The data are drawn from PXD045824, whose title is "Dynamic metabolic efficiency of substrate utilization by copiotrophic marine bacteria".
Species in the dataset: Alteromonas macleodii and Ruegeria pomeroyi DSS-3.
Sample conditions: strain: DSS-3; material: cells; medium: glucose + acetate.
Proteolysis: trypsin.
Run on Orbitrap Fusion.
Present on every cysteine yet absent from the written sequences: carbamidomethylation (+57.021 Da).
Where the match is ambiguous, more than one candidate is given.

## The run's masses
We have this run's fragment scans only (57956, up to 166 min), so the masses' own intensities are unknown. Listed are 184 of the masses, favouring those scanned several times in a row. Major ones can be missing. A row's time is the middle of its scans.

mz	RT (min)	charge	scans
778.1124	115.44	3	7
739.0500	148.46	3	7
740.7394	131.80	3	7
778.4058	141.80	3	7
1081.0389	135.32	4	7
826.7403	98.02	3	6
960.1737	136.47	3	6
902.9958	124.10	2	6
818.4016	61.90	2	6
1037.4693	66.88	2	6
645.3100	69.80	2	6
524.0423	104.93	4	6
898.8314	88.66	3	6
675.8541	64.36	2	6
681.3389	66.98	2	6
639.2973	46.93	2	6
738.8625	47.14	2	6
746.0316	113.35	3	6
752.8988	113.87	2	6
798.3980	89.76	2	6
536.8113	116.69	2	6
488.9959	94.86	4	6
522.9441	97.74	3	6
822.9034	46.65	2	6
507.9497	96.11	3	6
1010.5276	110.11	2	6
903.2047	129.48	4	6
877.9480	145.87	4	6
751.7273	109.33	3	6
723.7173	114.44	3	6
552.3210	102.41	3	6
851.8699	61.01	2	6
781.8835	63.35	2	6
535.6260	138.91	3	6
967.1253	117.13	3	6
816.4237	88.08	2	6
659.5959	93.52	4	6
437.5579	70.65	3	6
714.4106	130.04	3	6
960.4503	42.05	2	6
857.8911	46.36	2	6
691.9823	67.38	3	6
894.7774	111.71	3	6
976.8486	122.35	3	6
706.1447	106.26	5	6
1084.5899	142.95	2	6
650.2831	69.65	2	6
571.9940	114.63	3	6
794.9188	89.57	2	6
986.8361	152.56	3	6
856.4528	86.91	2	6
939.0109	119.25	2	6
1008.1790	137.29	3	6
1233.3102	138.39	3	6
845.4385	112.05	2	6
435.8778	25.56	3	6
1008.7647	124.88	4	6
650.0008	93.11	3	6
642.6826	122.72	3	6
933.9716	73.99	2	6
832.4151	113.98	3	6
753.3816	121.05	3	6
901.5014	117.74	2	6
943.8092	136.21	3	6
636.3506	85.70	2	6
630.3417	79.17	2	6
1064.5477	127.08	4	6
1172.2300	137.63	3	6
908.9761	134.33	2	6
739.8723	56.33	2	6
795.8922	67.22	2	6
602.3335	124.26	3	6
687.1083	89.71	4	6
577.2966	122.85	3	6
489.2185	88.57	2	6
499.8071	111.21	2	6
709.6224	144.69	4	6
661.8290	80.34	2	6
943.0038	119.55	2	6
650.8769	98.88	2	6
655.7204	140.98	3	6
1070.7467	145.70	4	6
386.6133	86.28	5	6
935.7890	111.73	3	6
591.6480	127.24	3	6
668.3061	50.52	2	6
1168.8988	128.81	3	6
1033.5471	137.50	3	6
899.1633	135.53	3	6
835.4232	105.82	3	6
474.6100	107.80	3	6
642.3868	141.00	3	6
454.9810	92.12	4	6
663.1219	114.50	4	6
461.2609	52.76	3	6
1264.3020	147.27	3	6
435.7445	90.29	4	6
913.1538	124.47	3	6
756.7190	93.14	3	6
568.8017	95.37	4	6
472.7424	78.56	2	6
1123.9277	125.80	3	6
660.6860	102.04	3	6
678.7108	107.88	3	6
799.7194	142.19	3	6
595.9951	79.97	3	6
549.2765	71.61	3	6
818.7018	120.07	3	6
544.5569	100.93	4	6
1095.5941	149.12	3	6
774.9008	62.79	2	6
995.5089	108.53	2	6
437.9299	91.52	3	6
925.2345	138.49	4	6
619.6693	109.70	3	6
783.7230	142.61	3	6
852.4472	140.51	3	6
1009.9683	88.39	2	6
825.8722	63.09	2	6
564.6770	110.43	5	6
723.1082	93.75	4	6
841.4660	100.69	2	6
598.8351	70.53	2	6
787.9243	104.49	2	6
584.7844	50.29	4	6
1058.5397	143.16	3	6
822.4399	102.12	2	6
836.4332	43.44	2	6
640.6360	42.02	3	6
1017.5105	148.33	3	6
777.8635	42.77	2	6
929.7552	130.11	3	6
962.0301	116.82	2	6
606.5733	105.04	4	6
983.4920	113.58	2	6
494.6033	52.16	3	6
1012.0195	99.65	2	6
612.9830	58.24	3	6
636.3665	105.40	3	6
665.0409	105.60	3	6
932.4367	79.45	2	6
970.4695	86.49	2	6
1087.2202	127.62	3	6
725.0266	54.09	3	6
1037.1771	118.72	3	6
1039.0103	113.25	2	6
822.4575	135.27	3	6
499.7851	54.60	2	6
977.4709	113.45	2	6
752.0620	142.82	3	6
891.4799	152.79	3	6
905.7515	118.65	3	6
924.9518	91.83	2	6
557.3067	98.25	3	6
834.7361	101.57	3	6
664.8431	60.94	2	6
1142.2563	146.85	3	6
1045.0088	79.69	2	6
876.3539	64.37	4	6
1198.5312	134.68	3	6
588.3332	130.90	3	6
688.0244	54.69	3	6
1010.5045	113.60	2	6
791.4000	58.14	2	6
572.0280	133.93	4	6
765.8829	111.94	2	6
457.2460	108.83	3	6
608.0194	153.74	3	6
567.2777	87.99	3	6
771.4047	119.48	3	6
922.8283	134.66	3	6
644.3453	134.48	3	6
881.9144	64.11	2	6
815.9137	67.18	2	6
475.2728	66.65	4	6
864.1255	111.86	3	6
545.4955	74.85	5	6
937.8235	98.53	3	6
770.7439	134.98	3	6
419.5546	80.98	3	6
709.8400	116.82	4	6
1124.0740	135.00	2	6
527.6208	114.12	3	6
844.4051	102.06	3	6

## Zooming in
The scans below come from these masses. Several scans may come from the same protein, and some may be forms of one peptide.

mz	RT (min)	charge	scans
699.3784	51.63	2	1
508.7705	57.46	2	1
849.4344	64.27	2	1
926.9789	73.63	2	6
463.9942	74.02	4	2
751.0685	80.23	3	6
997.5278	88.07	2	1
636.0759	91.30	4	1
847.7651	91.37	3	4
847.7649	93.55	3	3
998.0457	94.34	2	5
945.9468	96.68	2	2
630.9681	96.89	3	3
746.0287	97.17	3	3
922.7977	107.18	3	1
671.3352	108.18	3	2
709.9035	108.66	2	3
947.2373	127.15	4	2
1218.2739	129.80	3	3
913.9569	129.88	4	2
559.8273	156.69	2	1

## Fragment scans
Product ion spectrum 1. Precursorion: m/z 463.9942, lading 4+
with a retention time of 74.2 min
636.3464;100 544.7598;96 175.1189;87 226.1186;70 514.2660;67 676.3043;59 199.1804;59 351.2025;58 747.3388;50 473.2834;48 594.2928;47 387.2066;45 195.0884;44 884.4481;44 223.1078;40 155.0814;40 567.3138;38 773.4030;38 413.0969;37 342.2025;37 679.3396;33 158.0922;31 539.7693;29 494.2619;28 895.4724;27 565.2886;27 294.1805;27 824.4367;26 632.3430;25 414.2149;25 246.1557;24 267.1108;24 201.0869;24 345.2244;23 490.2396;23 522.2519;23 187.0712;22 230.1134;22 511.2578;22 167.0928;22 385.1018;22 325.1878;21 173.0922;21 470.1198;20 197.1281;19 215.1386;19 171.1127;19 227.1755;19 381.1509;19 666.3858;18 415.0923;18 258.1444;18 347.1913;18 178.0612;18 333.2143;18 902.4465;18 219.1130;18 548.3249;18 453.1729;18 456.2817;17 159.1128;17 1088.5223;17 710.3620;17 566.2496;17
Ions assigned:
mz,ion
175.1189,y1 +R
246.1557,y2 +A
345.2244,y3 +V
473.2834,y4 +Q
636.3464,y5 +Y
773.4030,y6 +H
387.2066,y6++
902.4465,y7 +E
1088.5223,y9 +GE
544.7598,y9++
594.2928,y10++ +V
227.1755,b2 +IL
342.2025,b3 +D
567.3138,b5 +PQ
666.3858,b6 +V
158.0922,y1-NH3
199.1804,a2
325.1878,PQV internal
453.1729,GEEH internal
Best hit: ILDPQVVGEEHYQVAR
Assignment confidence: 99%
Other contenders: nothing close
Source protein: ATP synthase subunit beta (atpD, Q5LNP1)
Likely interfering peptide: YLHPAQLAFAEK (3+, m/z 463.25): y3 347.1913, b3 414.2149, y4 494.2619, b6 710.3620

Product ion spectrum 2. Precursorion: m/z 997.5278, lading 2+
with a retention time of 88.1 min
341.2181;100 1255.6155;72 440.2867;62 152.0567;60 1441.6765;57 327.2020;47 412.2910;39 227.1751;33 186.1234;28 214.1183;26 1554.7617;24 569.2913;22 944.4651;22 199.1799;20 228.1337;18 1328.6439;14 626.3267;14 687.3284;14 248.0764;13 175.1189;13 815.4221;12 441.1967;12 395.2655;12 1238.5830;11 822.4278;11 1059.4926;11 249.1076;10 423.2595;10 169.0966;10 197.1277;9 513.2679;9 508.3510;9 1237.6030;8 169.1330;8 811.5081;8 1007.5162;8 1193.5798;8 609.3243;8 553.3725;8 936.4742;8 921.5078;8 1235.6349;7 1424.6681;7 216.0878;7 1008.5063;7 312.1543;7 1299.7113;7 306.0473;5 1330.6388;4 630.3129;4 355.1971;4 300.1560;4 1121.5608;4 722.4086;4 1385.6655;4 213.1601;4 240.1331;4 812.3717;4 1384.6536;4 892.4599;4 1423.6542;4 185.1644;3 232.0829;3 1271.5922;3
Ions assigned:
mz,ion
249.1076,y2 +TE
630.3129,y6
687.3284,y7 +G
815.4221,y8 +K
944.4651,y9 +E
1059.4926,y10 +D
1255.6155,y12 +PV
1384.6536,y13 +E
1441.6765,y14 +G
1554.7617,y15 +I
227.1751,b2 +IL
341.2181,b3 +N
440.2867,b4 +V
553.3725,b5 +I
1237.6030,y12-H2O
1238.5830,y12-NH3
1423.6542,y14-H2O
423.2595,b4-NH3
722.4086,b7-NH3
199.1799,a2
412.2910,a4
169.1330,PV-CO internal
185.1644,VI-CO internal
186.1234,KG internal
197.1277,PV internal
213.1601,VI internal
214.1183,NV internal
228.1337,LN internal
300.1560,IGE internal
312.1543,PVD internal
327.2020,LNV internal
441.1967,EPVD internal
569.2913,PVDEK internal
1385.6655,y13 M+1
Best hit: ILNVIGEPVDEKGPVNATE
Assignment confidence: 99%
Other contenders: nothing close
Source protein: ATP synthase subunit beta (atpD, Q5LNP1)

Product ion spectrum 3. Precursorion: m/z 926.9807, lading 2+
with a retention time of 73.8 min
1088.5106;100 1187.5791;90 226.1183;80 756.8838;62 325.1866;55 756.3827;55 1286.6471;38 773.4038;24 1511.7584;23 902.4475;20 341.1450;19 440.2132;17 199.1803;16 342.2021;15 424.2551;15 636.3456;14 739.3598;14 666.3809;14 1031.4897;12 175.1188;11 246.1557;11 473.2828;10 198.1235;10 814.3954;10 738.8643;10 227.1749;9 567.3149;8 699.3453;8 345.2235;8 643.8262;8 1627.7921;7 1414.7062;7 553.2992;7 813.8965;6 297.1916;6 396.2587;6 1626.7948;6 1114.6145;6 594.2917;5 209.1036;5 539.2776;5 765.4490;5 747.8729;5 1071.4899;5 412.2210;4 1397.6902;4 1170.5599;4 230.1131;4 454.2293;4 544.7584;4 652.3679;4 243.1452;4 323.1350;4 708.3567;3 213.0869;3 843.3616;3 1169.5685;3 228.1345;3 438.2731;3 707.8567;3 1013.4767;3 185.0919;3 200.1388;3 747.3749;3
The same neutral mass as scan 1, at another charge and at about the same time. The peaks in common include that scan's y3, y4, y5, y6, y7, y9, y9++ and y10++.
Ions assigned:
mz,ion
175.1188,y1 +R
246.1557,y2 +A
345.2235,y3 +V
473.2828,y4 +Q
636.3456,y5 +Y
773.4038,y6 +H
902.4475,y7 +E
1031.4897,y8 +E
1088.5106,y9 +G
544.7584,y9++
1187.5791,y10 +V
594.2917,y10++
1286.6471,y11 +V
643.8262,y11++
1414.7062,y12 +Q
707.8567,y12++
1511.7584,y13 +P
756.3827,y13++
1626.7948,y14 +D
813.8965,y14++
227.1749,b2 +IL
342.2021,b3 +D
567.3149,b5 +PQ
666.3809,b6 +V
765.4490,b7 +V
1013.4767,y8-H2O
1071.4899,y9-NH3
1169.5685,y10-H2O
1170.5599,y10-NH3
1397.6902,y12-NH3
699.3453,y12-NH3++
747.3749,y13-H2O++
747.8729,y13-NH3++
199.1803,a2
185.0919,DP-CO internal
198.1235,PQ-CO internal
200.1388,QV-CO internal
213.0869,DP internal
226.1183,PQ internal
228.1345,QV internal
325.1866,PQV internal
341.1450,DPQ internal
424.2551,PQVV internal
440.2132,DPQV internal
454.2293,LDPQ internal
708.3567,y12++ M+1
756.8838,y13++ M+1
814.3954,y14++ M+1
1627.7921,y14 M+1
Best hit: ILDPQVVGEEHYQVAR
Assignment confidence: 99%
Other contenders: nothing close
Source protein: ATP synthase subunit beta (atpD, Q5LNP1)

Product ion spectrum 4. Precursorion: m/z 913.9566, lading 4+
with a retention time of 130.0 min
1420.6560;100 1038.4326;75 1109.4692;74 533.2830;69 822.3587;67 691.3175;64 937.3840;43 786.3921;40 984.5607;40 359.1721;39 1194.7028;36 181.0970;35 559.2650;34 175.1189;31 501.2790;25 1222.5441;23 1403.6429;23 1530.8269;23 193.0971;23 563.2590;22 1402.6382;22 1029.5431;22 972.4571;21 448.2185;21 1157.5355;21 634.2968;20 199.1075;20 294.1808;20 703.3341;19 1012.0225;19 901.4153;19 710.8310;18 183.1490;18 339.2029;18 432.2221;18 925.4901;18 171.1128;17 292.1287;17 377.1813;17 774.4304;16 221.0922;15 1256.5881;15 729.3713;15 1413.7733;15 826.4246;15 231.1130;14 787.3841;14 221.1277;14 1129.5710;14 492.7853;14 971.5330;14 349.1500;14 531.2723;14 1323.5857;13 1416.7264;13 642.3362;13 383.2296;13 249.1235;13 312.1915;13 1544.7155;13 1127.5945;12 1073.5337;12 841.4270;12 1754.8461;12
Ions assigned:
mz,ion
175.1189,y1 +R
432.2221,y3 +QE
563.2590,y4 +M
634.2968,y5 +A
691.3175,y6 +G
822.3587,y7 +M
937.3840,y8 +D
1038.4326,y9 +T
1109.4692,y10 +A
1222.5441,y11 +L
1420.6560,y13 +PT
710.8310,y13++
249.1235,b2 +FT
377.1813,b3 +Q
448.2185,b4 +A
1530.8269,b15
1402.6382,y13-H2O
231.1130,b2-H2O
359.1721,b3-H2O
1073.5337,b11-H2O
221.1277,a2
171.1128,LG internal
181.0970,PT-H2O internal
193.0971,GY-CO internal
199.1075,PT internal
221.0922,GY internal
292.1287,YQ internal
294.1808,PTL-H2O internal
312.1915,PTL internal
349.1500,GYQ internal
383.2296,PTLA internal
1403.6429,y13-H2O M+1
Best hit: FTQAGSEVSALLGRIPSAVGYQPTLATDMGAMQER
Assignment confidence: 99%
Other contenders: nothing close
Source protein: ATP synthase subunit beta (atpD, Q5LNP1)
Likely interfering peptide: RDGMVPGIVFGGDNEPLPIQIPFNR (3+, m/z 913.48): y4 533.2830, b5 559.2650, b8 826.4246, b9 925.4901, y8 984.5607, y10 1194.7028, b15 1544.7155, b17 1754.8461

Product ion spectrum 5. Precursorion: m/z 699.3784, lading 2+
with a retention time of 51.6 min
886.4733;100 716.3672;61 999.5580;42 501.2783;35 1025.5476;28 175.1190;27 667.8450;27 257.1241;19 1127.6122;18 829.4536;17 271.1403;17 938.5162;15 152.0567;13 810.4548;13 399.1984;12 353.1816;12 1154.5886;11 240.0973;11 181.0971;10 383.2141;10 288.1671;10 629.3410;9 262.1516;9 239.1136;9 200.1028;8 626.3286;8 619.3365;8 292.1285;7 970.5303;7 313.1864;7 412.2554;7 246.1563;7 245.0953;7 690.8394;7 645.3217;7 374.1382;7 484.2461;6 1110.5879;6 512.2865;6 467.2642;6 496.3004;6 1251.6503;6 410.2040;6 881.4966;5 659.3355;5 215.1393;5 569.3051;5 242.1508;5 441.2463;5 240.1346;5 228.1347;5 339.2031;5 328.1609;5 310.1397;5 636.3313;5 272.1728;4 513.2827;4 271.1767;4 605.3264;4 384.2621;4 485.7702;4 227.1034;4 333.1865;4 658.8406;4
Ions assigned:
mz,ion
175.1190,y1 +R
262.1516,y2 +S
333.1865,y3 +A
501.2783,y5 +PA
629.3410,y6 +Q
716.3672,y7 +S
829.4536,y8 +I
886.4733,y9 +G
999.5580,y10 +L
1127.6122,y11 +Q
271.1403,b3 +AAQ
399.1984,b4 +Q
512.2865,b5 +L
569.3051,b6 +G
1110.5879,y11-NH3
619.3365,y12-H2O++
200.1028,AQ internal
240.1346,PAA internal
242.1508,QL internal
257.1241,QQ internal
328.1609,AQQ internal
412.2554,QLGI internal
441.2463,AQQL internal
Best hit: AAQQLGISQPAASR
Assignment confidence: 99%
Other contenders: nothing close
Source protein: Transcriptional regulator, LysR family (SPO0241, Q5LX30)
Likely interfering peptide: M(ox)PESGASNLLHAR (2+, m/z 699.84): b2 245.0953, y2 246.1563, b3 374.1382, y3 383.2141, y4 496.3004, y7 810.4548, y8 881.4966, y9 938.5162, y10 1025.5476, y11 1154.5886, y12 1251.6503

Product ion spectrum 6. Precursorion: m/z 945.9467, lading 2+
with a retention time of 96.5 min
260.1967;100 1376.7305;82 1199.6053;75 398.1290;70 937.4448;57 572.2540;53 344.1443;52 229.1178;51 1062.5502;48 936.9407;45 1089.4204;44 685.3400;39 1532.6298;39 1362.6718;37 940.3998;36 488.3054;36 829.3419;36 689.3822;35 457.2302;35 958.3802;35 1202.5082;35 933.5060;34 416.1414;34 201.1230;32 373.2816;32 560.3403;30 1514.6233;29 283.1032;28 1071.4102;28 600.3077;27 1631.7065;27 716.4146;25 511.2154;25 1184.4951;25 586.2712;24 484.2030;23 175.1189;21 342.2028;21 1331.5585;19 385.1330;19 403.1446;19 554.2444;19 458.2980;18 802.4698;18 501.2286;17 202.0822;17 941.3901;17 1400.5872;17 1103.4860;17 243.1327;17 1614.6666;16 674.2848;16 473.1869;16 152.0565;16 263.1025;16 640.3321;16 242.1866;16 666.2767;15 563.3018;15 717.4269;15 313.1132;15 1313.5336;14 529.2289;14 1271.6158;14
Ions assigned:
mz,ion
260.1967,y2 +IK
560.3403,y5 +SNV
689.3822,y6 +E
802.4698,y7 +I
933.5060,y8 +M
1062.5502,y9 +E
1199.6053,y10 +H
600.3077,y10++
1362.6718,y11 +Y
416.1414,b4
529.2289,b5 +L
829.3419,b7 +YH
958.3802,b8 +E
1089.4204,b9 +M
1202.5082,b10 +I
1331.5585,b11 +E
666.2767,b11++
1532.6298,b13 +SN
1631.7065,b14 +V
242.1866,y2-H2O
283.1032,b3-H2O
398.1290,b4-H2O
511.2154,b5-H2O
674.2848,b6-H2O
1071.4102,b9-H2O
1184.4951,b10-H2O
1313.5336,b11-H2O
1400.5872,b12-H2O
1514.6233,b13-H2O
1614.6666,b14-NH3
501.2286,a5
936.9407,precursor-H2O++
937.4448,precursor-NH3++
201.1230,DL-CO internal
202.0822,SN internal
229.1178,DL internal
243.1327,IE internal
Best hit: EGNDLYHEMIESNVIK
Assignment confidence: 99%
Other contenders: nothing close
Source protein: ATP synthase subunit beta (atpD, Q5LNP1)

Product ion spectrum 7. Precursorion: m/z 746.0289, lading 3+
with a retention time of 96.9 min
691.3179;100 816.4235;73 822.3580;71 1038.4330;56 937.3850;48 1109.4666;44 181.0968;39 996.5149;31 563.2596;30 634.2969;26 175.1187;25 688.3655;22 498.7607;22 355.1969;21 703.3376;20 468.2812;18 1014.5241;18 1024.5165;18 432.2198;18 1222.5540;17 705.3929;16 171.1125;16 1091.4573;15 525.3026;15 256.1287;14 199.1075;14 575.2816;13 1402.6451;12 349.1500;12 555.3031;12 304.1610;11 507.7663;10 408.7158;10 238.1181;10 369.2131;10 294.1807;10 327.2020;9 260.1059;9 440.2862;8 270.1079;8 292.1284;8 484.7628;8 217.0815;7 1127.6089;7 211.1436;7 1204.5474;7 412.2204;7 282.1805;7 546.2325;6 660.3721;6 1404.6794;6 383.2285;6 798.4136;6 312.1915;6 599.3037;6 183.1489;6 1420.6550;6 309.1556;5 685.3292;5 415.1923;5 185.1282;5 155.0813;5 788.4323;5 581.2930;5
Against scan 4, the neutral mass is about 1416.73 Da lighter. The peaks in common include that scan's y5, y6, y7, y8, y9, y10, y11 and y13.
Ions assigned:
mz,ion
175.1187,y1 +R
304.1610,y2 +E
432.2198,y3 +Q
563.2596,y4 +M
634.2969,y5 +A
691.3179,y6 +G
822.3580,y7 +M
937.3850,y8 +D
1038.4330,y9 +T
1109.4666,y10 +A
1222.5540,y11 +L
1420.6550,y13 +PT
211.1436,b2 +IP
369.2131,b4 +SA
468.2812,b5 +V
525.3026,b6 +G
688.3655,b7 +Y
816.4235,b8 +Q
1014.5241,b10 +PT
1127.6089,b11 +L
415.1923,y3-NH3
546.2325,y4-NH3
1091.4573,y10-H2O
1204.5474,y11-H2O
1402.6451,y13-H2O
798.4136,b8-H2O
996.5149,b10-H2O
183.1489,a2
440.2862,a5
660.3721,a7
788.4323,a8
171.1125,AV internal
181.0968,PT-H2O internal
185.1282,LA internal
199.1075,PT internal
217.0815,TD internal
238.1181,PSA-H2O internal
256.1287,PSA internal
260.1059,MQ internal
292.1284,YQ internal
294.1807,PTL-H2O internal
312.1915,PTL internal
349.1500,GYQ internal
355.1969,PSAV internal
383.2285,PTLA internal
412.2204,PSAVG internal
575.2816,PSAVGY internal
599.3037,PTLATD internal
Best hit: IPSAVGYQPTLATDMGAMQER
Assignment confidence: 98%
Other contenders: nothing close
Source protein: ATP synthase subunit beta (atpD, Q5LNP1)

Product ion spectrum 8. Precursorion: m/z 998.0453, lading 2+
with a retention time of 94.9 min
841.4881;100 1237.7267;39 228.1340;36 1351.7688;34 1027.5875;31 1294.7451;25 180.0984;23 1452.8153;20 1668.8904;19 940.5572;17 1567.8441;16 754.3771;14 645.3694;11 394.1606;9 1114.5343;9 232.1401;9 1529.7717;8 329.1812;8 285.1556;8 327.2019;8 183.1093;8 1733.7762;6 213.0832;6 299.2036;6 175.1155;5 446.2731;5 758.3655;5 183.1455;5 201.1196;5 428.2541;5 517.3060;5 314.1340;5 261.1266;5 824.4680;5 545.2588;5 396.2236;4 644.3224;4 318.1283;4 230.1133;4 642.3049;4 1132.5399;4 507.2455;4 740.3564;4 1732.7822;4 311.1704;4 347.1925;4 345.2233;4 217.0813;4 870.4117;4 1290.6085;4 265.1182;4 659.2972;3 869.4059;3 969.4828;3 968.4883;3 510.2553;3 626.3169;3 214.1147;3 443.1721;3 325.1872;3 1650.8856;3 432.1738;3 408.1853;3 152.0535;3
Ions assigned:
mz,ion
232.1401,y2 +GR
345.2233,y3 +L
446.2731,y4 +T
517.3060,y5 +A
645.3694,y7 +GA
841.4881,y9 +PV
940.5572,y10 +V
1027.5875,y11 +S
1237.7267,y13 +PI
1294.7451,y14 +G
1351.7688,y15 +G
1452.8153,y16 +T
1567.8441,y17 +D
1668.8904,y18 +T
228.1340,b3 +GAV
327.2019,b4 +V
428.2541,b5 +T
644.3224,b7 +DT
758.3655,b9 +GG
824.4680,y9-NH3
626.3169,b7-H2O
740.3564,b9-H2O
217.0813,TD internal
318.1283,TDT internal
325.1872,GGPI internal
396.2236,PVGAA internal
Best hit: GAVVTDTGGPISVPVGAATLGR
Assignment confidence: 99%
Other contenders: nothing close
Source protein: ATP synthase subunit beta (atpD, Q5LNP1)
Likely interfering peptide: LM(ox)PDTESAYVDPFYAEK (2+, m/z 996.45): b2 261.1266, y3 347.1925, y4 510.2553, y6 754.3771, y7 869.4059

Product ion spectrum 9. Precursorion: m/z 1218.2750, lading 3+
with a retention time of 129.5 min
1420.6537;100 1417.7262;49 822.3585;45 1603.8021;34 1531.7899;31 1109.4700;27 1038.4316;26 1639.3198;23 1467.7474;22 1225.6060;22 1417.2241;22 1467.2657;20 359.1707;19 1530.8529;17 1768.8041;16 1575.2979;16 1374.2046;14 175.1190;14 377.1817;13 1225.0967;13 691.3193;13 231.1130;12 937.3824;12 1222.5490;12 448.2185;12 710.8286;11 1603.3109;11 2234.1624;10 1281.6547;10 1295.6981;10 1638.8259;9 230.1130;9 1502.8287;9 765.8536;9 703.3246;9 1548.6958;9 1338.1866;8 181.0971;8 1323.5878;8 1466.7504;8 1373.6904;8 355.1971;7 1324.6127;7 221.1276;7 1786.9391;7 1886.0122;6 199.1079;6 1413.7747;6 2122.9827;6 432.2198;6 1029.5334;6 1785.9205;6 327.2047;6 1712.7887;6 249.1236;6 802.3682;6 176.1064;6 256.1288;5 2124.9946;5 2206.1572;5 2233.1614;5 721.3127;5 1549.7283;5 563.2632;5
Same neutral mass as scan 4, at another charge. Shared peaks include scan 4's y6, y7, y8, y9, y10, y11, y13 and y13++.
Ions assigned:
mz,ion
175.1190,y1 +R
432.2198,y3 +QE
563.2632,y4 +M
691.3193,y6 +GA
822.3585,y7 +M
937.3824,y8 +D
1038.4316,y9 +T
1109.4700,y10 +A
1222.5490,y11 +L
1323.5878,y12 +T
1420.6537,y13 +P
710.8286,y13++
1548.6958,y14 +Q
1768.8041,y16 +GY
2122.9827,y20
1225.0967,y23++ +GRI
1281.6547,y24++ +L
1338.1866,y25++ +L
1373.6904,y26++ +A
1417.2241,y27++ +S
1466.7504,y28++ +V
1603.3109,y31++ +GSE
1638.8259,y32++ +A
249.1236,b2 +FT
377.1817,b3 +Q
448.2185,b4 +A
721.3127,b7 +GSE
1417.7262,b14
1530.8529,b15 +I
1785.9205,b18 +PSA
2233.1614,b22
765.8536,y14-H2O++
231.1130,b2-H2O
359.1707,b3-H2O
802.3682,b8-H2O
221.1276,a2
1502.8287,a15
181.0971,PT-H2O internal
199.1079,PT internal
230.1130,TQ internal
256.1288,PSA internal
355.1971,PSAV internal
1225.6060,y23++ M+1
1603.8021,y31++ M+1
1639.3198,y32++ M+1
1786.9391,b18 M+1
2234.1624,b22 M+1
Best hit: FTQAGSEVSALLGRIPSAVGYQPTLATDMGAMQER
Assignment confidence: 99%
Other contenders: nothing close
Source protein: ATP synthase subunit beta (atpD, Q5LNP1)

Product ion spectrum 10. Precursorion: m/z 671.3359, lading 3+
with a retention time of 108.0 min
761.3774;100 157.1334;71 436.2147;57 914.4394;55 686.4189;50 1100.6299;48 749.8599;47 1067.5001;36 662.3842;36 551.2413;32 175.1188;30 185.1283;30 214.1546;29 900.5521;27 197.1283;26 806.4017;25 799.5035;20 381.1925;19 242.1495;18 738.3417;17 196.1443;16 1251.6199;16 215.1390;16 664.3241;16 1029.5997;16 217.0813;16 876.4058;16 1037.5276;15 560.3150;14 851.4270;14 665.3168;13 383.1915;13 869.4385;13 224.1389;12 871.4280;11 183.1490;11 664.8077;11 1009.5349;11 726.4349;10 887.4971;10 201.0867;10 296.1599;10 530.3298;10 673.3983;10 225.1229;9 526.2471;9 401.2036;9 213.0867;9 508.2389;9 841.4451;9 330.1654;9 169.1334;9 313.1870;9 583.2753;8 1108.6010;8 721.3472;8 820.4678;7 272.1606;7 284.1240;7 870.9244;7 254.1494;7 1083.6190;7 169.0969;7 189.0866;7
Ions assigned: -
Best hit: unassigned

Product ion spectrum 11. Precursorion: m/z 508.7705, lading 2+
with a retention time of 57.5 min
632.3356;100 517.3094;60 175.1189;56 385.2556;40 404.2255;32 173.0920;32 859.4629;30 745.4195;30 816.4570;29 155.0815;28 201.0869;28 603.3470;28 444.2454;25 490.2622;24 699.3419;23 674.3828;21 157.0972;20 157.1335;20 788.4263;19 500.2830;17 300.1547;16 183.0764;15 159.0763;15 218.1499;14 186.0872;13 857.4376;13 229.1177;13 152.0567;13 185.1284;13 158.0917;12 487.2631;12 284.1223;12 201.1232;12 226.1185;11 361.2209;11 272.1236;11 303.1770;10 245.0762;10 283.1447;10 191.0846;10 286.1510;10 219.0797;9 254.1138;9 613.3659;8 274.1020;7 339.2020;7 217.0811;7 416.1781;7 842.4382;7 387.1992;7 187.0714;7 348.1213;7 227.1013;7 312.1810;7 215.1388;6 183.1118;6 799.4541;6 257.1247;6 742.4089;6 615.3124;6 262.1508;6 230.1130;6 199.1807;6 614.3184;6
Ions assigned:
mz,ion
175.1189,y1 +R
303.1770,y2 +Q
404.2255,y3 +T
517.3094,y4 +L
632.3356,y5 +D
745.4195,y6 +L
816.4570,y7 +A
201.0869,b2 +EA
272.1236,b3 +A
158.0917,y1-NH3
286.1510,y2-NH3
387.1992,y3-NH3
500.2830,y4-NH3
615.3124,y5-NH3
183.0764,b2-H2O
254.1138,b3-H2O
173.0920,a2
157.1335,AL-CO internal
185.1284,AL internal
201.1232,LD-CO internal
215.1388,LT internal
229.1177,LD internal
230.1130,TQ internal
300.1547,ALD internal
Best hit: EAALDLTQR
Assignment confidence: 99%
Other contenders: nothing close
Source protein: Transcriptional regulator, IclR family (SPO0768, Q5LVD4)

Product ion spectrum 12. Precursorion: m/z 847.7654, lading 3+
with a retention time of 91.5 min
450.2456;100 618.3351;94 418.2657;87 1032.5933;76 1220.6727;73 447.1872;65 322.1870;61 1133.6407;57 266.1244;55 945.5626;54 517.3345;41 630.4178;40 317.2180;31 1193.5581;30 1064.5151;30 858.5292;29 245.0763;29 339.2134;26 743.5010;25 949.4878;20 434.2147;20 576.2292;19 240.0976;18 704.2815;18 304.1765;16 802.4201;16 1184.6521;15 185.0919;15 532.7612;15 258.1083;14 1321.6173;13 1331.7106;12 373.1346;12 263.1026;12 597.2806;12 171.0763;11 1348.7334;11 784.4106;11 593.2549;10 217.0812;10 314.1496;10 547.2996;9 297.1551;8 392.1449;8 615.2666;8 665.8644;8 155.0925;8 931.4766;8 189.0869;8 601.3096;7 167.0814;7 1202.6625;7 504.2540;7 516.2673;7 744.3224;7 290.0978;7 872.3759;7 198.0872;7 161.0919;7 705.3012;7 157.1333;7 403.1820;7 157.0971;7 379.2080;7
Ions assigned:
mz,ion
317.2180,y3 +GIK
418.2657,y4 +T
517.3345,y5 +V
630.4178,y6 +L
743.5010,y7 +I
858.5292,y8 +D
945.5626,y9 +S
1032.5933,y10 +S
1133.6407,y11 +T
1220.6727,y12 +S
1348.7334,y13 +Q
322.1870,b3 +AIH
450.2456,b4 +Q
547.2996,b5 +P
618.3351,b6 +A
802.4201,b8 +PS
949.4878,b9 +F
1064.5151,b10 +D
532.7612,b10++
1193.5581,b11 +E
597.2806,b11++
1321.6173,b12 +Q
1202.6625,y12-H2O
1331.7106,y13-NH3
665.8644,y13-H2O++
304.1765,b3-H2O
601.3096,b6-NH3
784.4106,b8-H2O
931.4766,b9-H2O
157.1333,a2
157.0971,PS-CO internal
161.0919,ST-CO internal
167.0814,PS-H2O internal
171.0763,ST-H2O internal
185.0919,PS internal
189.0869,ST internal
217.0812,DE-CO internal
240.0976,EQ-H2O internal
245.0763,DE internal
258.1083,EQ internal
263.1026,FD internal
266.1244,HQ internal
290.0978,SSD internal
297.1551,QPA internal
373.1346,DEQ internal
379.2080,IHQ internal
392.1449,FDE internal
403.1820,SSDI internal
434.2147,HQPA internal
447.1872,PSFD internal
576.2292,PSFDE internal
Best hit: AIHQPAPSFDEQSTSSDILVTGIK
Assignment confidence: 99%
Other contenders: nothing close
Source protein: ATP synthase subunit beta (atpD, Q5LNP1)

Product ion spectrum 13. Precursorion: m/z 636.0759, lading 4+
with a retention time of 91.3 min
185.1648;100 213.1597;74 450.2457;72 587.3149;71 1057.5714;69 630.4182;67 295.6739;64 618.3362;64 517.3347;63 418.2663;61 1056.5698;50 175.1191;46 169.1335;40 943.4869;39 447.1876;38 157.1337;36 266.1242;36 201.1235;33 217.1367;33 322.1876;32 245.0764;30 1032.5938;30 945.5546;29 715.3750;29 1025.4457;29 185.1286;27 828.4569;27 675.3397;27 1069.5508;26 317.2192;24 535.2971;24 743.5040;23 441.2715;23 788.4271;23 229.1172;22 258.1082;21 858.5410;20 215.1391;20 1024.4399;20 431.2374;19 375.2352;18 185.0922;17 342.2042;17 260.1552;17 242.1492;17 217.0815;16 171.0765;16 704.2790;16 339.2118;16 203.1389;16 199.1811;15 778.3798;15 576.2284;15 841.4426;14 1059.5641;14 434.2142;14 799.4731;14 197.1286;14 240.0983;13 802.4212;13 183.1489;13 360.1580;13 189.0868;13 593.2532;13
The same neutral mass as scan 12, in a different charge state and at about the same time. Shared peaks include that scan's b8, y3, y4, y5, y6, y7, y9 and y10.
Ions assigned:
mz,ion
317.2192,y3 +GIK
418.2663,y4 +T
517.3347,y5 +V
630.4182,y6 +L
743.5040,y7 +I
945.5546,y9 +SD
1032.5938,y10 +S
185.1286,b2 +AI
322.1876,b3 +H
450.2457,b4 +Q
618.3362,b6 +PA
802.4212,b8 +PS
201.1235,y4-NH3++
157.1337,a2
342.2042,DIL internal
434.2142,HQPA internal
447.1876,PSFD internal
576.2284,PSFDE internal
Best hit: AIHQPAPSFDEQSTSSDILVTGIK
Assignment confidence: 99%
Other contenders: nothing close
Source protein: ATP synthase subunit beta (atpD, Q5LNP1)
Likely interfering peptide: VILDIQPDLSR (2+, m/z 634.86): y1 175.1191, b2 213.1597, y3 375.2352, b4 441.2715, y5 587.3149, y6 715.3750, y7 828.4569, y8 943.4869, y9 1056.5698

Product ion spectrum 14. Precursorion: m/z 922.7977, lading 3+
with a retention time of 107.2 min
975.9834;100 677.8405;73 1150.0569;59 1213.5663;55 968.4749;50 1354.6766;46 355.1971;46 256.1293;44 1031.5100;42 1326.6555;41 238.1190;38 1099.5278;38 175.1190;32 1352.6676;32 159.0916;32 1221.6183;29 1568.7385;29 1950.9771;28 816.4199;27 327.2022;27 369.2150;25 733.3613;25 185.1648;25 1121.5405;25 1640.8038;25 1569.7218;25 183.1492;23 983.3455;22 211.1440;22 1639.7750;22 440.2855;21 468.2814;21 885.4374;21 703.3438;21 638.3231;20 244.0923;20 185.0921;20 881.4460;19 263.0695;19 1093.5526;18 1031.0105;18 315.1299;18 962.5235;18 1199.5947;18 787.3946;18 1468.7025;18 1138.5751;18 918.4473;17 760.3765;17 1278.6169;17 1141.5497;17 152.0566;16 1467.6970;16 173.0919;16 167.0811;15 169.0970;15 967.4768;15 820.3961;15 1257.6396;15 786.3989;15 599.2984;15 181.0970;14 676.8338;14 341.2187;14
Against scan 7, this peptide measures about 530.31 Da heavier. Recurring here: that scan's b2, b4, b5 and b8. Moved by the same mass: scan 7's y3 to 962.5235 (y8 here), y4 to 1093.5526 (y9 here), y6 to 1221.6183 (y11 here), y7 to 1352.6676 (y12 here), y8 to 1467.6970 (y13 here).
Ions assigned:
mz,ion
962.5235,y8
1093.5526,y9 +M
1221.6183,y11 +GA
1352.6676,y12 +M
676.8338,y12++
1467.6970,y13 +D
1568.7385,y14 +T
1639.7750,y15 +A
820.3961,y15++
1950.9771,y18 +PTL
975.9834,y18++
1121.5405,y20++ +YQ
1150.0569,y21++ +G
1199.5947,y22++ +V
1278.6169,y24++ +SA
211.1440,b2 +IP
369.2150,b4 +SA
468.2814,b5 +V
816.4199,b8 +GYQ
159.0916,y3-H2O++
918.4473,y17-H2O++
967.4768,y18-NH3++
1031.0105,y19-H2O++
1031.5100,y19-NH3++
1141.5497,y21-NH3++
183.1492,a2
341.2187,a4
440.2855,a5
167.0811,PS-H2O internal
173.0919,AT internal
185.0921,PS internal
238.1190,PSA-H2O internal
256.1293,PSA internal
355.1971,PSAV internal
599.2984,PTLATD internal
1468.7025,y13 M+1
Best hit: IPSAVGYQPTLATDMGAMQERITSTK
Assignment confidence: 90%
Other contenders: nothing close
Source protein: ATP synthase subunit beta (atpD, Q5LNP1)

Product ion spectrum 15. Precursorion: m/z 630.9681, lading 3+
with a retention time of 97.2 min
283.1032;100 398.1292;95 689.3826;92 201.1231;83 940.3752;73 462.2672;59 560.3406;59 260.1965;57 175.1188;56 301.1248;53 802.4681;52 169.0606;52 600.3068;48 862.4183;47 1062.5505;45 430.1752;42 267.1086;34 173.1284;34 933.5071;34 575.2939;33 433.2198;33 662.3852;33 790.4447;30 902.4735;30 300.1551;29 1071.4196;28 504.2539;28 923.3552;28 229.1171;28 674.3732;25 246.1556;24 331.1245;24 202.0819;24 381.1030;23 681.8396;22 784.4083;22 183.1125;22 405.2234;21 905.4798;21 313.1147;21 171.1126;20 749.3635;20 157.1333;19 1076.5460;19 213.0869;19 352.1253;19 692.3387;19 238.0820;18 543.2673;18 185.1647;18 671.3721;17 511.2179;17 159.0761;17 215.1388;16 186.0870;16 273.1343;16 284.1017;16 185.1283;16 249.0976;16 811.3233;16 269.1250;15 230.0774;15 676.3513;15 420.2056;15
The same neutral mass as scan 6, in a different charge state. Shared peaks include scan 6's y2, y5, y6, y7, y8, y9 and y10++.
Ions assigned:
mz,ion
260.1965,y2 +IK
560.3406,y5 +SNV
689.3826,y6 +E
802.4681,y7 +I
933.5071,y8 +M
1062.5505,y9 +E
600.3068,y10++ +H
681.8396,y11++ +Y
671.3721,y6-H2O
169.0606,b2-H2O
283.1032,b3-H2O
398.1292,b4-H2O
511.2179,b5-H2O
940.3752,b8-H2O
1071.4196,b9-H2O
159.0761,a2
313.1147,ESN-H2O internal
331.1245,ESN internal
430.1752,YHE internal
Best hit: EGNDLYHEMIESNVIK
Assignment confidence: 99%
Other contenders: nothing close
Source protein: ATP synthase subunit beta (atpD, Q5LNP1)

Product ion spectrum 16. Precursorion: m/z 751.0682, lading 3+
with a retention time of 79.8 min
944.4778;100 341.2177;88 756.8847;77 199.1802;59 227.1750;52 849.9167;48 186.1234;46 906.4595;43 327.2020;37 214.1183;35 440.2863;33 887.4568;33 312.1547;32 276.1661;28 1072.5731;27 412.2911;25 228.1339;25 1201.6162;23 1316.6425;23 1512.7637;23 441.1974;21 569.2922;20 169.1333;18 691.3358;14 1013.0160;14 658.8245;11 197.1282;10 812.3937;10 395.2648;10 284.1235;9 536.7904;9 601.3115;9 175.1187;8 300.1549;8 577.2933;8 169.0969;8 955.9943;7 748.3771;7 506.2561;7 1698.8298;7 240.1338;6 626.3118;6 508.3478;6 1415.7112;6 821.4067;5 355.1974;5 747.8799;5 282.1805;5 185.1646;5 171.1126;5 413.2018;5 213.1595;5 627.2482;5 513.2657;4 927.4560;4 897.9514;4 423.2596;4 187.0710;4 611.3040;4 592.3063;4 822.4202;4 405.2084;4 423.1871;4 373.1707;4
Compared with scan 2, this peptide measures about 257.14 Da heavier. Shared peaks include scan 2's b2, b3 and b4. Shifted by that mass: that scan's y2 to 506.2561 (y4 here), y6 to 887.4568 (y8 here), y7 to 944.4778 (y9 here), y8 to 1072.5731 (y10 here), y9 to 1201.6162 (y11 here).
Ions assigned:
mz,ion
175.1187,y1 +R
276.1661,y2 +T
405.2084,y3 +E
506.2561,y4 +T
577.2933,y5 +A
691.3358,y6 +N
887.4568,y8 +PV
944.4778,y9 +G
1072.5731,y10 +K
536.7904,y10++
1201.6162,y11 +E
601.3115,y11++
1316.6425,y12 +D
658.8245,y12++
1415.7112,y13 +V
1512.7637,y14 +P
756.8847,y14++
821.4067,y15++ +E
1698.8298,y16 +G
849.9167,y16++
906.4595,y17++ +I
955.9943,y18++ +V
1013.0160,y19++ +N
227.1750,b2 +IL
341.2177,b3 +N
440.2863,b4 +V
927.4560,y9-NH3
592.3063,y11-H2O++
747.8799,y14-H2O++
748.3771,y14-NH3++
812.3937,y15-H2O++
897.9514,y17-NH3++
423.2596,b4-NH3
199.1802,a2
412.2911,a4
169.1333,PV-CO internal
171.1126,IG internal
185.1646,VI-CO internal
186.1234,KG internal
187.0710,GE internal
197.1282,PV internal
213.1595,VI internal
214.1183,NV internal
228.1339,LN internal
284.1235,GEP internal
300.1549,IGE internal
312.1547,PVD internal
327.2020,LNV internal
373.1707,DEK internal
441.1974,EPVD internal
569.2922,PVDEK internal
626.3118,PVDEKG internal
Best hit: ILNVIGEPVDEKGPVNATETR
Assignment confidence: 99%
Other contenders: nothing close
Source protein: ATP synthase subunit beta (atpD, Q5LNP1)

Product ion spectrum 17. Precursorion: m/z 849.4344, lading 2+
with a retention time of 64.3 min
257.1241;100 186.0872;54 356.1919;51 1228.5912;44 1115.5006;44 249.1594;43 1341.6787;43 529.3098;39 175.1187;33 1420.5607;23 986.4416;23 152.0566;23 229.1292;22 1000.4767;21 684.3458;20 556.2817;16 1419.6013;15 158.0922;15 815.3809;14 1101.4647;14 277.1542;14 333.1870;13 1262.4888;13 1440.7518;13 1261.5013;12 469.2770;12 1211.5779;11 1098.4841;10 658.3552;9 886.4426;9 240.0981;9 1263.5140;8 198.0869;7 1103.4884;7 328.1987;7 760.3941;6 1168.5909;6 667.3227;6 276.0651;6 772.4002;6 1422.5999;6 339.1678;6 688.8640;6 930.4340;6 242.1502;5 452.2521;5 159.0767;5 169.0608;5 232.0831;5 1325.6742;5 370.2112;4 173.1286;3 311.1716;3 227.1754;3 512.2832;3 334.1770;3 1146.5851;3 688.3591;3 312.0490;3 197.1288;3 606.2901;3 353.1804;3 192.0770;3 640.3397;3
Ions assigned: -
Best hit: no confident match

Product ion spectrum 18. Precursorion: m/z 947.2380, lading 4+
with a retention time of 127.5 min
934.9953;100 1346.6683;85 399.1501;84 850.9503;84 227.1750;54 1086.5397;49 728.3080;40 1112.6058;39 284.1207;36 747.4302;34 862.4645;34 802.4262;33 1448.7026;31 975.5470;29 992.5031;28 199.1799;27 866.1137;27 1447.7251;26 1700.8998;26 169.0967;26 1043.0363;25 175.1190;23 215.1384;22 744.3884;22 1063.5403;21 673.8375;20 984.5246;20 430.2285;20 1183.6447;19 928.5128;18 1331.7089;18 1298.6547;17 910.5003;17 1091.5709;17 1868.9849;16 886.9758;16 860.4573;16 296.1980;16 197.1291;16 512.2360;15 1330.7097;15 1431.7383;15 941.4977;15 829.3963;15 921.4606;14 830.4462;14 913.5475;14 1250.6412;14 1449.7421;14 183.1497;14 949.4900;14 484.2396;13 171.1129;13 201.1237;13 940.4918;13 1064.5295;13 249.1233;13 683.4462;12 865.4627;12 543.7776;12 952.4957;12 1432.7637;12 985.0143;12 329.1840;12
Ions assigned:
mz,ion
175.1190,y1 +R
747.4302,y7
862.4645,y8 +D
975.5470,y9 +L
1112.6058,y10 +H
1183.6447,y11 +A
1330.7097,y12 +F
802.4262,y15++ +ATT
1700.8998,y16 +P
850.9503,y16++
1868.9849,y18 +PA
934.9953,y18++
992.5031,y19++ +D
1043.0363,y20++ +T
1298.6547,y25++
329.1840,b4
430.2285,b5 +T
928.5128,b10
1091.5709,b11 +Y
910.5003,b10-H2O
169.0967,PA internal
171.1129,AV internal
197.1291,VP internal
201.1237,SI internal
215.1384,IT internal
249.1233,TF internal
399.1501,PADD internal
512.2360,PADDL internal
1331.7089,y12 M+1
Best hit: AGSITSIQAVYVPADDLTDPAPATTFAHLDATTVLSR
Assignment confidence: 99%
Other contenders: nothing close
Source protein: ATP synthase subunit beta (atpD, Q5LNP1)

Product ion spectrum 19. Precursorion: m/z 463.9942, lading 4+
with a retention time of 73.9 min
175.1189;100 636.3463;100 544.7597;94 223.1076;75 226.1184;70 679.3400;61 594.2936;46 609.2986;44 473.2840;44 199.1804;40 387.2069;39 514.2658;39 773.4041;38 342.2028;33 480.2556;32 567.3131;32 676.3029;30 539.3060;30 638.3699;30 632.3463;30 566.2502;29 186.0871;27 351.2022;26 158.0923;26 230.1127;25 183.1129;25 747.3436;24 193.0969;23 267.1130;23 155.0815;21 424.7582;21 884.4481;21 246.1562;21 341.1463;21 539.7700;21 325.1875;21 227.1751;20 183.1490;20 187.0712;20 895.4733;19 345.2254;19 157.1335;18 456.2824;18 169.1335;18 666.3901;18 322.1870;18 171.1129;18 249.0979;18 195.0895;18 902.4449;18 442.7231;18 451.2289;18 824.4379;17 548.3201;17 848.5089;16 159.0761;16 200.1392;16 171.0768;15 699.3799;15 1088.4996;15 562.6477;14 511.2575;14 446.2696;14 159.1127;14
The same precursor as scan 1 and at about the same time. The peaks in common include that scan's y3, y4, y5, y6, y6++, y7, y9++ and y10++.
Ions assigned:
mz,ion
175.1189,y1 +R
246.1562,y2 +A
345.2254,y3 +V
473.2840,y4 +Q
636.3463,y5 +Y
773.4041,y6 +H
387.2069,y6++
902.4449,y7 +E
544.7597,y9++ +GE
594.2936,y10++ +V
227.1751,b2 +IL
342.2028,b3 +D
567.3131,b5 +PQ
158.0923,y1-NH3
442.7231,y7-H2O++
199.1804,a2
325.1875,PQV internal
341.1463,DPQ internal
Best hit: ILDPQVVGEEHYQVAR
Assignment confidence: 99%
Other contenders: nothing close
Source protein: ATP synthase subunit beta (atpD, Q5LNP1)

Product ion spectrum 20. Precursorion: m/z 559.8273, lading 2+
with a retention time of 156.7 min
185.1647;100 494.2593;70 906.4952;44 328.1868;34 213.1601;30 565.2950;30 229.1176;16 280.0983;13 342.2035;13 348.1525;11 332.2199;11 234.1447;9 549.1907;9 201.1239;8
Ions assigned:
mz,ion
234.1447,y2 +SK
494.2593,y4 +PY
565.2950,y5 +A
906.4952,y8 +DLL
213.1601,b2 +VI
328.1868,b3 +D
185.1647,a2
201.1239,ID-CO internal
229.1176,ID internal
342.2035,IDL internal
348.1525,PYS internal
Best hit: VIDLLAPYSK
Assignment confidence: 99%
Other contenders: nothing close
Source protein: ATP synthase subunit beta (atpD, Q5LNP1)

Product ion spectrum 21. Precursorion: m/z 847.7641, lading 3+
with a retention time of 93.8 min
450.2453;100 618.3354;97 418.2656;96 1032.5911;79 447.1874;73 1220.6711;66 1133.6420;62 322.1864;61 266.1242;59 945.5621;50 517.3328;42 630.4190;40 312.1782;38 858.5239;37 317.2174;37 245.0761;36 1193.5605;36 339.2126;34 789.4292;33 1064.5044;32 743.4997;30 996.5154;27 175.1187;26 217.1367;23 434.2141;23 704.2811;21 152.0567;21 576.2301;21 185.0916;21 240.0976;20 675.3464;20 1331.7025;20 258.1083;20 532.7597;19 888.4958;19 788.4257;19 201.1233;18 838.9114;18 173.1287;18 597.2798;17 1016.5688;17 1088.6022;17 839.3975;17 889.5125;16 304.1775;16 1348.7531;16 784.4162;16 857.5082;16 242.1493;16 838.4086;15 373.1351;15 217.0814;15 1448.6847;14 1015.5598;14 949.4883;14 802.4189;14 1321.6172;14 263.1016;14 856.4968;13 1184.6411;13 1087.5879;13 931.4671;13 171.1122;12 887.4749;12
The same precursor as scan 12, but 2 min later. The peaks in common include scan 12's y5, y6, y7, y8, y9, y10, y11 and y12.
Ions assigned:
mz,ion
317.2174,y3 +GIK
418.2656,y4 +T
517.3328,y5 +V
630.4190,y6 +L
743.4997,y7 +I
858.5239,y8 +D
945.5621,y9 +S
1032.5911,y10 +S
1133.6420,y11 +T
1220.6711,y12 +S
322.1864,b3 +AIH
450.2453,b4 +Q
618.3354,b6 +PA
802.4189,b8 +PS
949.4883,b9 +F
1064.5044,b10 +D
532.7597,b10++
1193.5605,b11 +E
597.2798,b11++
1321.6172,b12 +Q
201.1233,y4-NH3++
1015.5598,y10-NH3
1331.7025,y13-NH3
304.1775,b3-H2O
784.4162,b8-H2O
931.4671,b9-H2O
171.1122,GI internal
185.0916,PS internal
217.0814,DE-CO internal
240.0976,EQ-H2O internal
245.0761,DE internal
258.1083,EQ internal
263.1016,FD internal
266.1242,HQ internal
373.1351,DEQ internal
434.2141,HQPA internal
447.1874,PSFD internal
576.2301,PSFDE internal
1016.5688,y10-NH3 M+1
Best hit: AIHQPAPSFDEQSTSSDILVTGIK
Assignment confidence: 99%
Other contenders: nothing close
Source protein: ATP synthase subunit beta (atpD, Q5LNP1)

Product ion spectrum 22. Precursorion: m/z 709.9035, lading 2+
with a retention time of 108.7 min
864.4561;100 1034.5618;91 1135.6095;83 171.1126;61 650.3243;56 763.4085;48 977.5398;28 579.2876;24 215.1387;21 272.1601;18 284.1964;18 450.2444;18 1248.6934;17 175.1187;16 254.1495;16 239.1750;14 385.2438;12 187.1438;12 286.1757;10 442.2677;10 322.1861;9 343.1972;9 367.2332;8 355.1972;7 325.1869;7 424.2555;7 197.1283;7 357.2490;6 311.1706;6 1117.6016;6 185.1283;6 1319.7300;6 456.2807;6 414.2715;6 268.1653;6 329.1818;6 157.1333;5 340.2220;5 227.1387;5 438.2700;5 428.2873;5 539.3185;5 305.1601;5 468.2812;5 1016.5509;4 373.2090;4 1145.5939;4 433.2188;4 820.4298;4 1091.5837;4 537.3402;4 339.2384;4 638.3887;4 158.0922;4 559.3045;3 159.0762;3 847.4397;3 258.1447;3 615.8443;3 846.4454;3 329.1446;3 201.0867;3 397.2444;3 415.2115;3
Ions assigned:
mz,ion
175.1187,y1 +R
322.1861,y2 +F
450.2444,y3 +Q
579.2876,y4 +E
650.3243,y5 +A
763.4085,y6 +L
864.4561,y7 +T
977.5398,y8 +L
1034.5618,y9 +G
1135.6095,y10 +T
1248.6934,y11 +L
1319.7300,y12 +A
171.1126,b2 +VA
284.1964,b3 +L
385.2438,b4 +T
442.2677,b5 +G
158.0922,y1-NH3
305.1601,y2-NH3
433.2188,y3-NH3
846.4454,y7-H2O
1016.5509,y9-H2O
1117.6016,y10-H2O
559.3045,y10-H2O++
615.8443,y11-H2O++
367.2332,b4-H2O
424.2555,b5-H2O
537.3402,b6-H2O
638.3887,b7-H2O
357.2490,a4
414.2715,a5
157.1333,AL-CO internal
159.0762,TG internal
185.1283,AL internal
187.1438,LT-CO internal
197.1283,LT-H2O internal
201.0867,AE internal
215.1387,LT internal
254.1495,LTG-H2O internal
268.1653,ALT-H2O internal
272.1601,LTG internal
286.1757,ALT internal
329.1446,AEQ internal
343.1972,ALTG internal
373.2090,TGLT internal
Best hit: VALTGLTLAEQFR
Assignment confidence: 99%
Other contenders: nothing close
Source protein: ATP synthase subunit beta (atpD, Q5LNP1)

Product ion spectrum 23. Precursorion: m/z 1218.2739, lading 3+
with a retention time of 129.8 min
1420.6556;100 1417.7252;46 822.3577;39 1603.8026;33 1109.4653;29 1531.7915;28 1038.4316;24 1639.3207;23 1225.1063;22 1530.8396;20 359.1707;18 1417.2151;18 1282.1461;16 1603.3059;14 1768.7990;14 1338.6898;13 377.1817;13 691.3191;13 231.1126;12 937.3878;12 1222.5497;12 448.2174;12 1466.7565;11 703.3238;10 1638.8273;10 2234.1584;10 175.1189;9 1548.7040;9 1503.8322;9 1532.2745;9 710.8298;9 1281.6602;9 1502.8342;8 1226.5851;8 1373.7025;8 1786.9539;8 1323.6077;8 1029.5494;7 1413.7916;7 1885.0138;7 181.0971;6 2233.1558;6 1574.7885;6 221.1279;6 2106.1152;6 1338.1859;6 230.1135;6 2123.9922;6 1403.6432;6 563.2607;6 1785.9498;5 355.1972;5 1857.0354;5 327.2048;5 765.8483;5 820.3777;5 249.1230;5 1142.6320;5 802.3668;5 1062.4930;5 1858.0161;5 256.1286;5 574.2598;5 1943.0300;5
Same neutral mass as scan 4, at another charge and at about the same time. Shared peaks include that scan's y6, y7, y8, y9, y10, y11, y13 and y13++.
Ions assigned:
mz,ion
175.1189,y1 +R
563.2607,y4 +MQE
691.3191,y6 +GA
822.3577,y7 +M
937.3878,y8 +D
1038.4316,y9 +T
1109.4653,y10 +A
1222.5497,y11 +L
1323.6077,y12 +T
1420.6556,y13 +P
710.8298,y13++
1548.7040,y14 +Q
1768.7990,y16 +GY
1225.1063,y23++
1338.1859,y25++ +LL
1373.7025,y26++ +A
1417.2151,y27++ +S
1466.7565,y28++ +V
1574.7885,y30++ +SE
1603.3059,y31++ +G
1638.8273,y32++ +A
249.1230,b2 +FT
377.1817,b3 +Q
448.2174,b4 +A
820.3777,b8
1417.7252,b14
1530.8396,b15 +I
1785.9498,b18 +PSA
1885.0138,b19 +V
2233.1558,b22 +GYQ
1403.6432,y13-NH3
765.8483,y14-H2O++
231.1126,b2-H2O
359.1707,b3-H2O
574.2598,b6-H2O
802.3668,b8-H2O
221.1279,a2
1502.8342,a15
230.1135,TQ internal
256.1286,PSA internal
355.1972,PSAV internal
1338.6898,y25++ M+1
1503.8322,a15 M+1
1603.8026,y31++ M+1
1639.3207,y32++ M+1
1786.9539,b18 M+1
2234.1584,b22 M+1
Best hit: FTQAGSEVSALLGRIPSAVGYQPTLATDMGAMQER
Assignment confidence: 99%
Other contenders: nothing close
Source protein: ATP synthase subunit beta (atpD, Q5LNP1)

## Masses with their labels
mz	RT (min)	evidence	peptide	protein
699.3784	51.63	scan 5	AAQQLGISQPAASR	Transcriptional regulator, LysR family (Q5LX30)
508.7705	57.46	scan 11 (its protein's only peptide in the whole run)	EAALDLTQR	Transcriptional regulator, IclR family (Q5LVD4) (rests on one peptide)
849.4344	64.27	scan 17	no label	-
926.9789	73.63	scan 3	ILDPQVVGEEHYQVAR	atpD
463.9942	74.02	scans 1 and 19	ILDPQVVGEEHYQVAR	atpD
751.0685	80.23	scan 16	ILNVIGEPVDEKGPVNATETR	atpD
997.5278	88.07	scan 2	ILNVIGEPVDEKGPVNATE	atpD
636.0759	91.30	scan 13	AIHQPAPSFDEQSTSSDILVTGIK	atpD
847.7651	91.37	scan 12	AIHQPAPSFDEQSTSSDILVTGIK	atpD
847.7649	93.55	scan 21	AIHQPAPSFDEQSTSSDILVTGIK	atpD
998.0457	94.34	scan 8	GAVVTDTGGPISVPVGAATLGR	atpD
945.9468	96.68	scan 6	EGNDLYHEMIESNVIK	atpD
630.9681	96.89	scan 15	EGNDLYHEMIESNVIK	atpD
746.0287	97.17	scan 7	IPSAVGYQPTLATDMGAMQER	atpD
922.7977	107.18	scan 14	IPSAVGYQPTLATDMGAMQERITSTK	atpD
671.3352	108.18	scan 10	no label	-
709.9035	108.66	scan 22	VALTGLTLAEQFR	atpD
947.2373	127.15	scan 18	AGSITSIQAVYVPADDLTDPAPATTFAHLDATTVLSR	atpD
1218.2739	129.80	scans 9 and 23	FTQAGSEVSALLGRIPSAVGYQPTLATDMGAMQER	atpD
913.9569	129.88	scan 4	FTQAGSEVSALLGRIPSAVGYQPTLATDMGAMQER	atpD
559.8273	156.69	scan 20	VIDLLAPYSK	atpD

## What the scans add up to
- Scans 1, 2, 3, 4, 6, 7, 8, 9, 12, 13, 14, 15, 16, 18, 19, 20, 21, 22 and 23: 12 peptides of ATP synthase subunit beta (atpD, Q5LNP1). These scans cover residues 67-143, 187-202, 228-240, 257-333 and 353-368 of its 474 residues.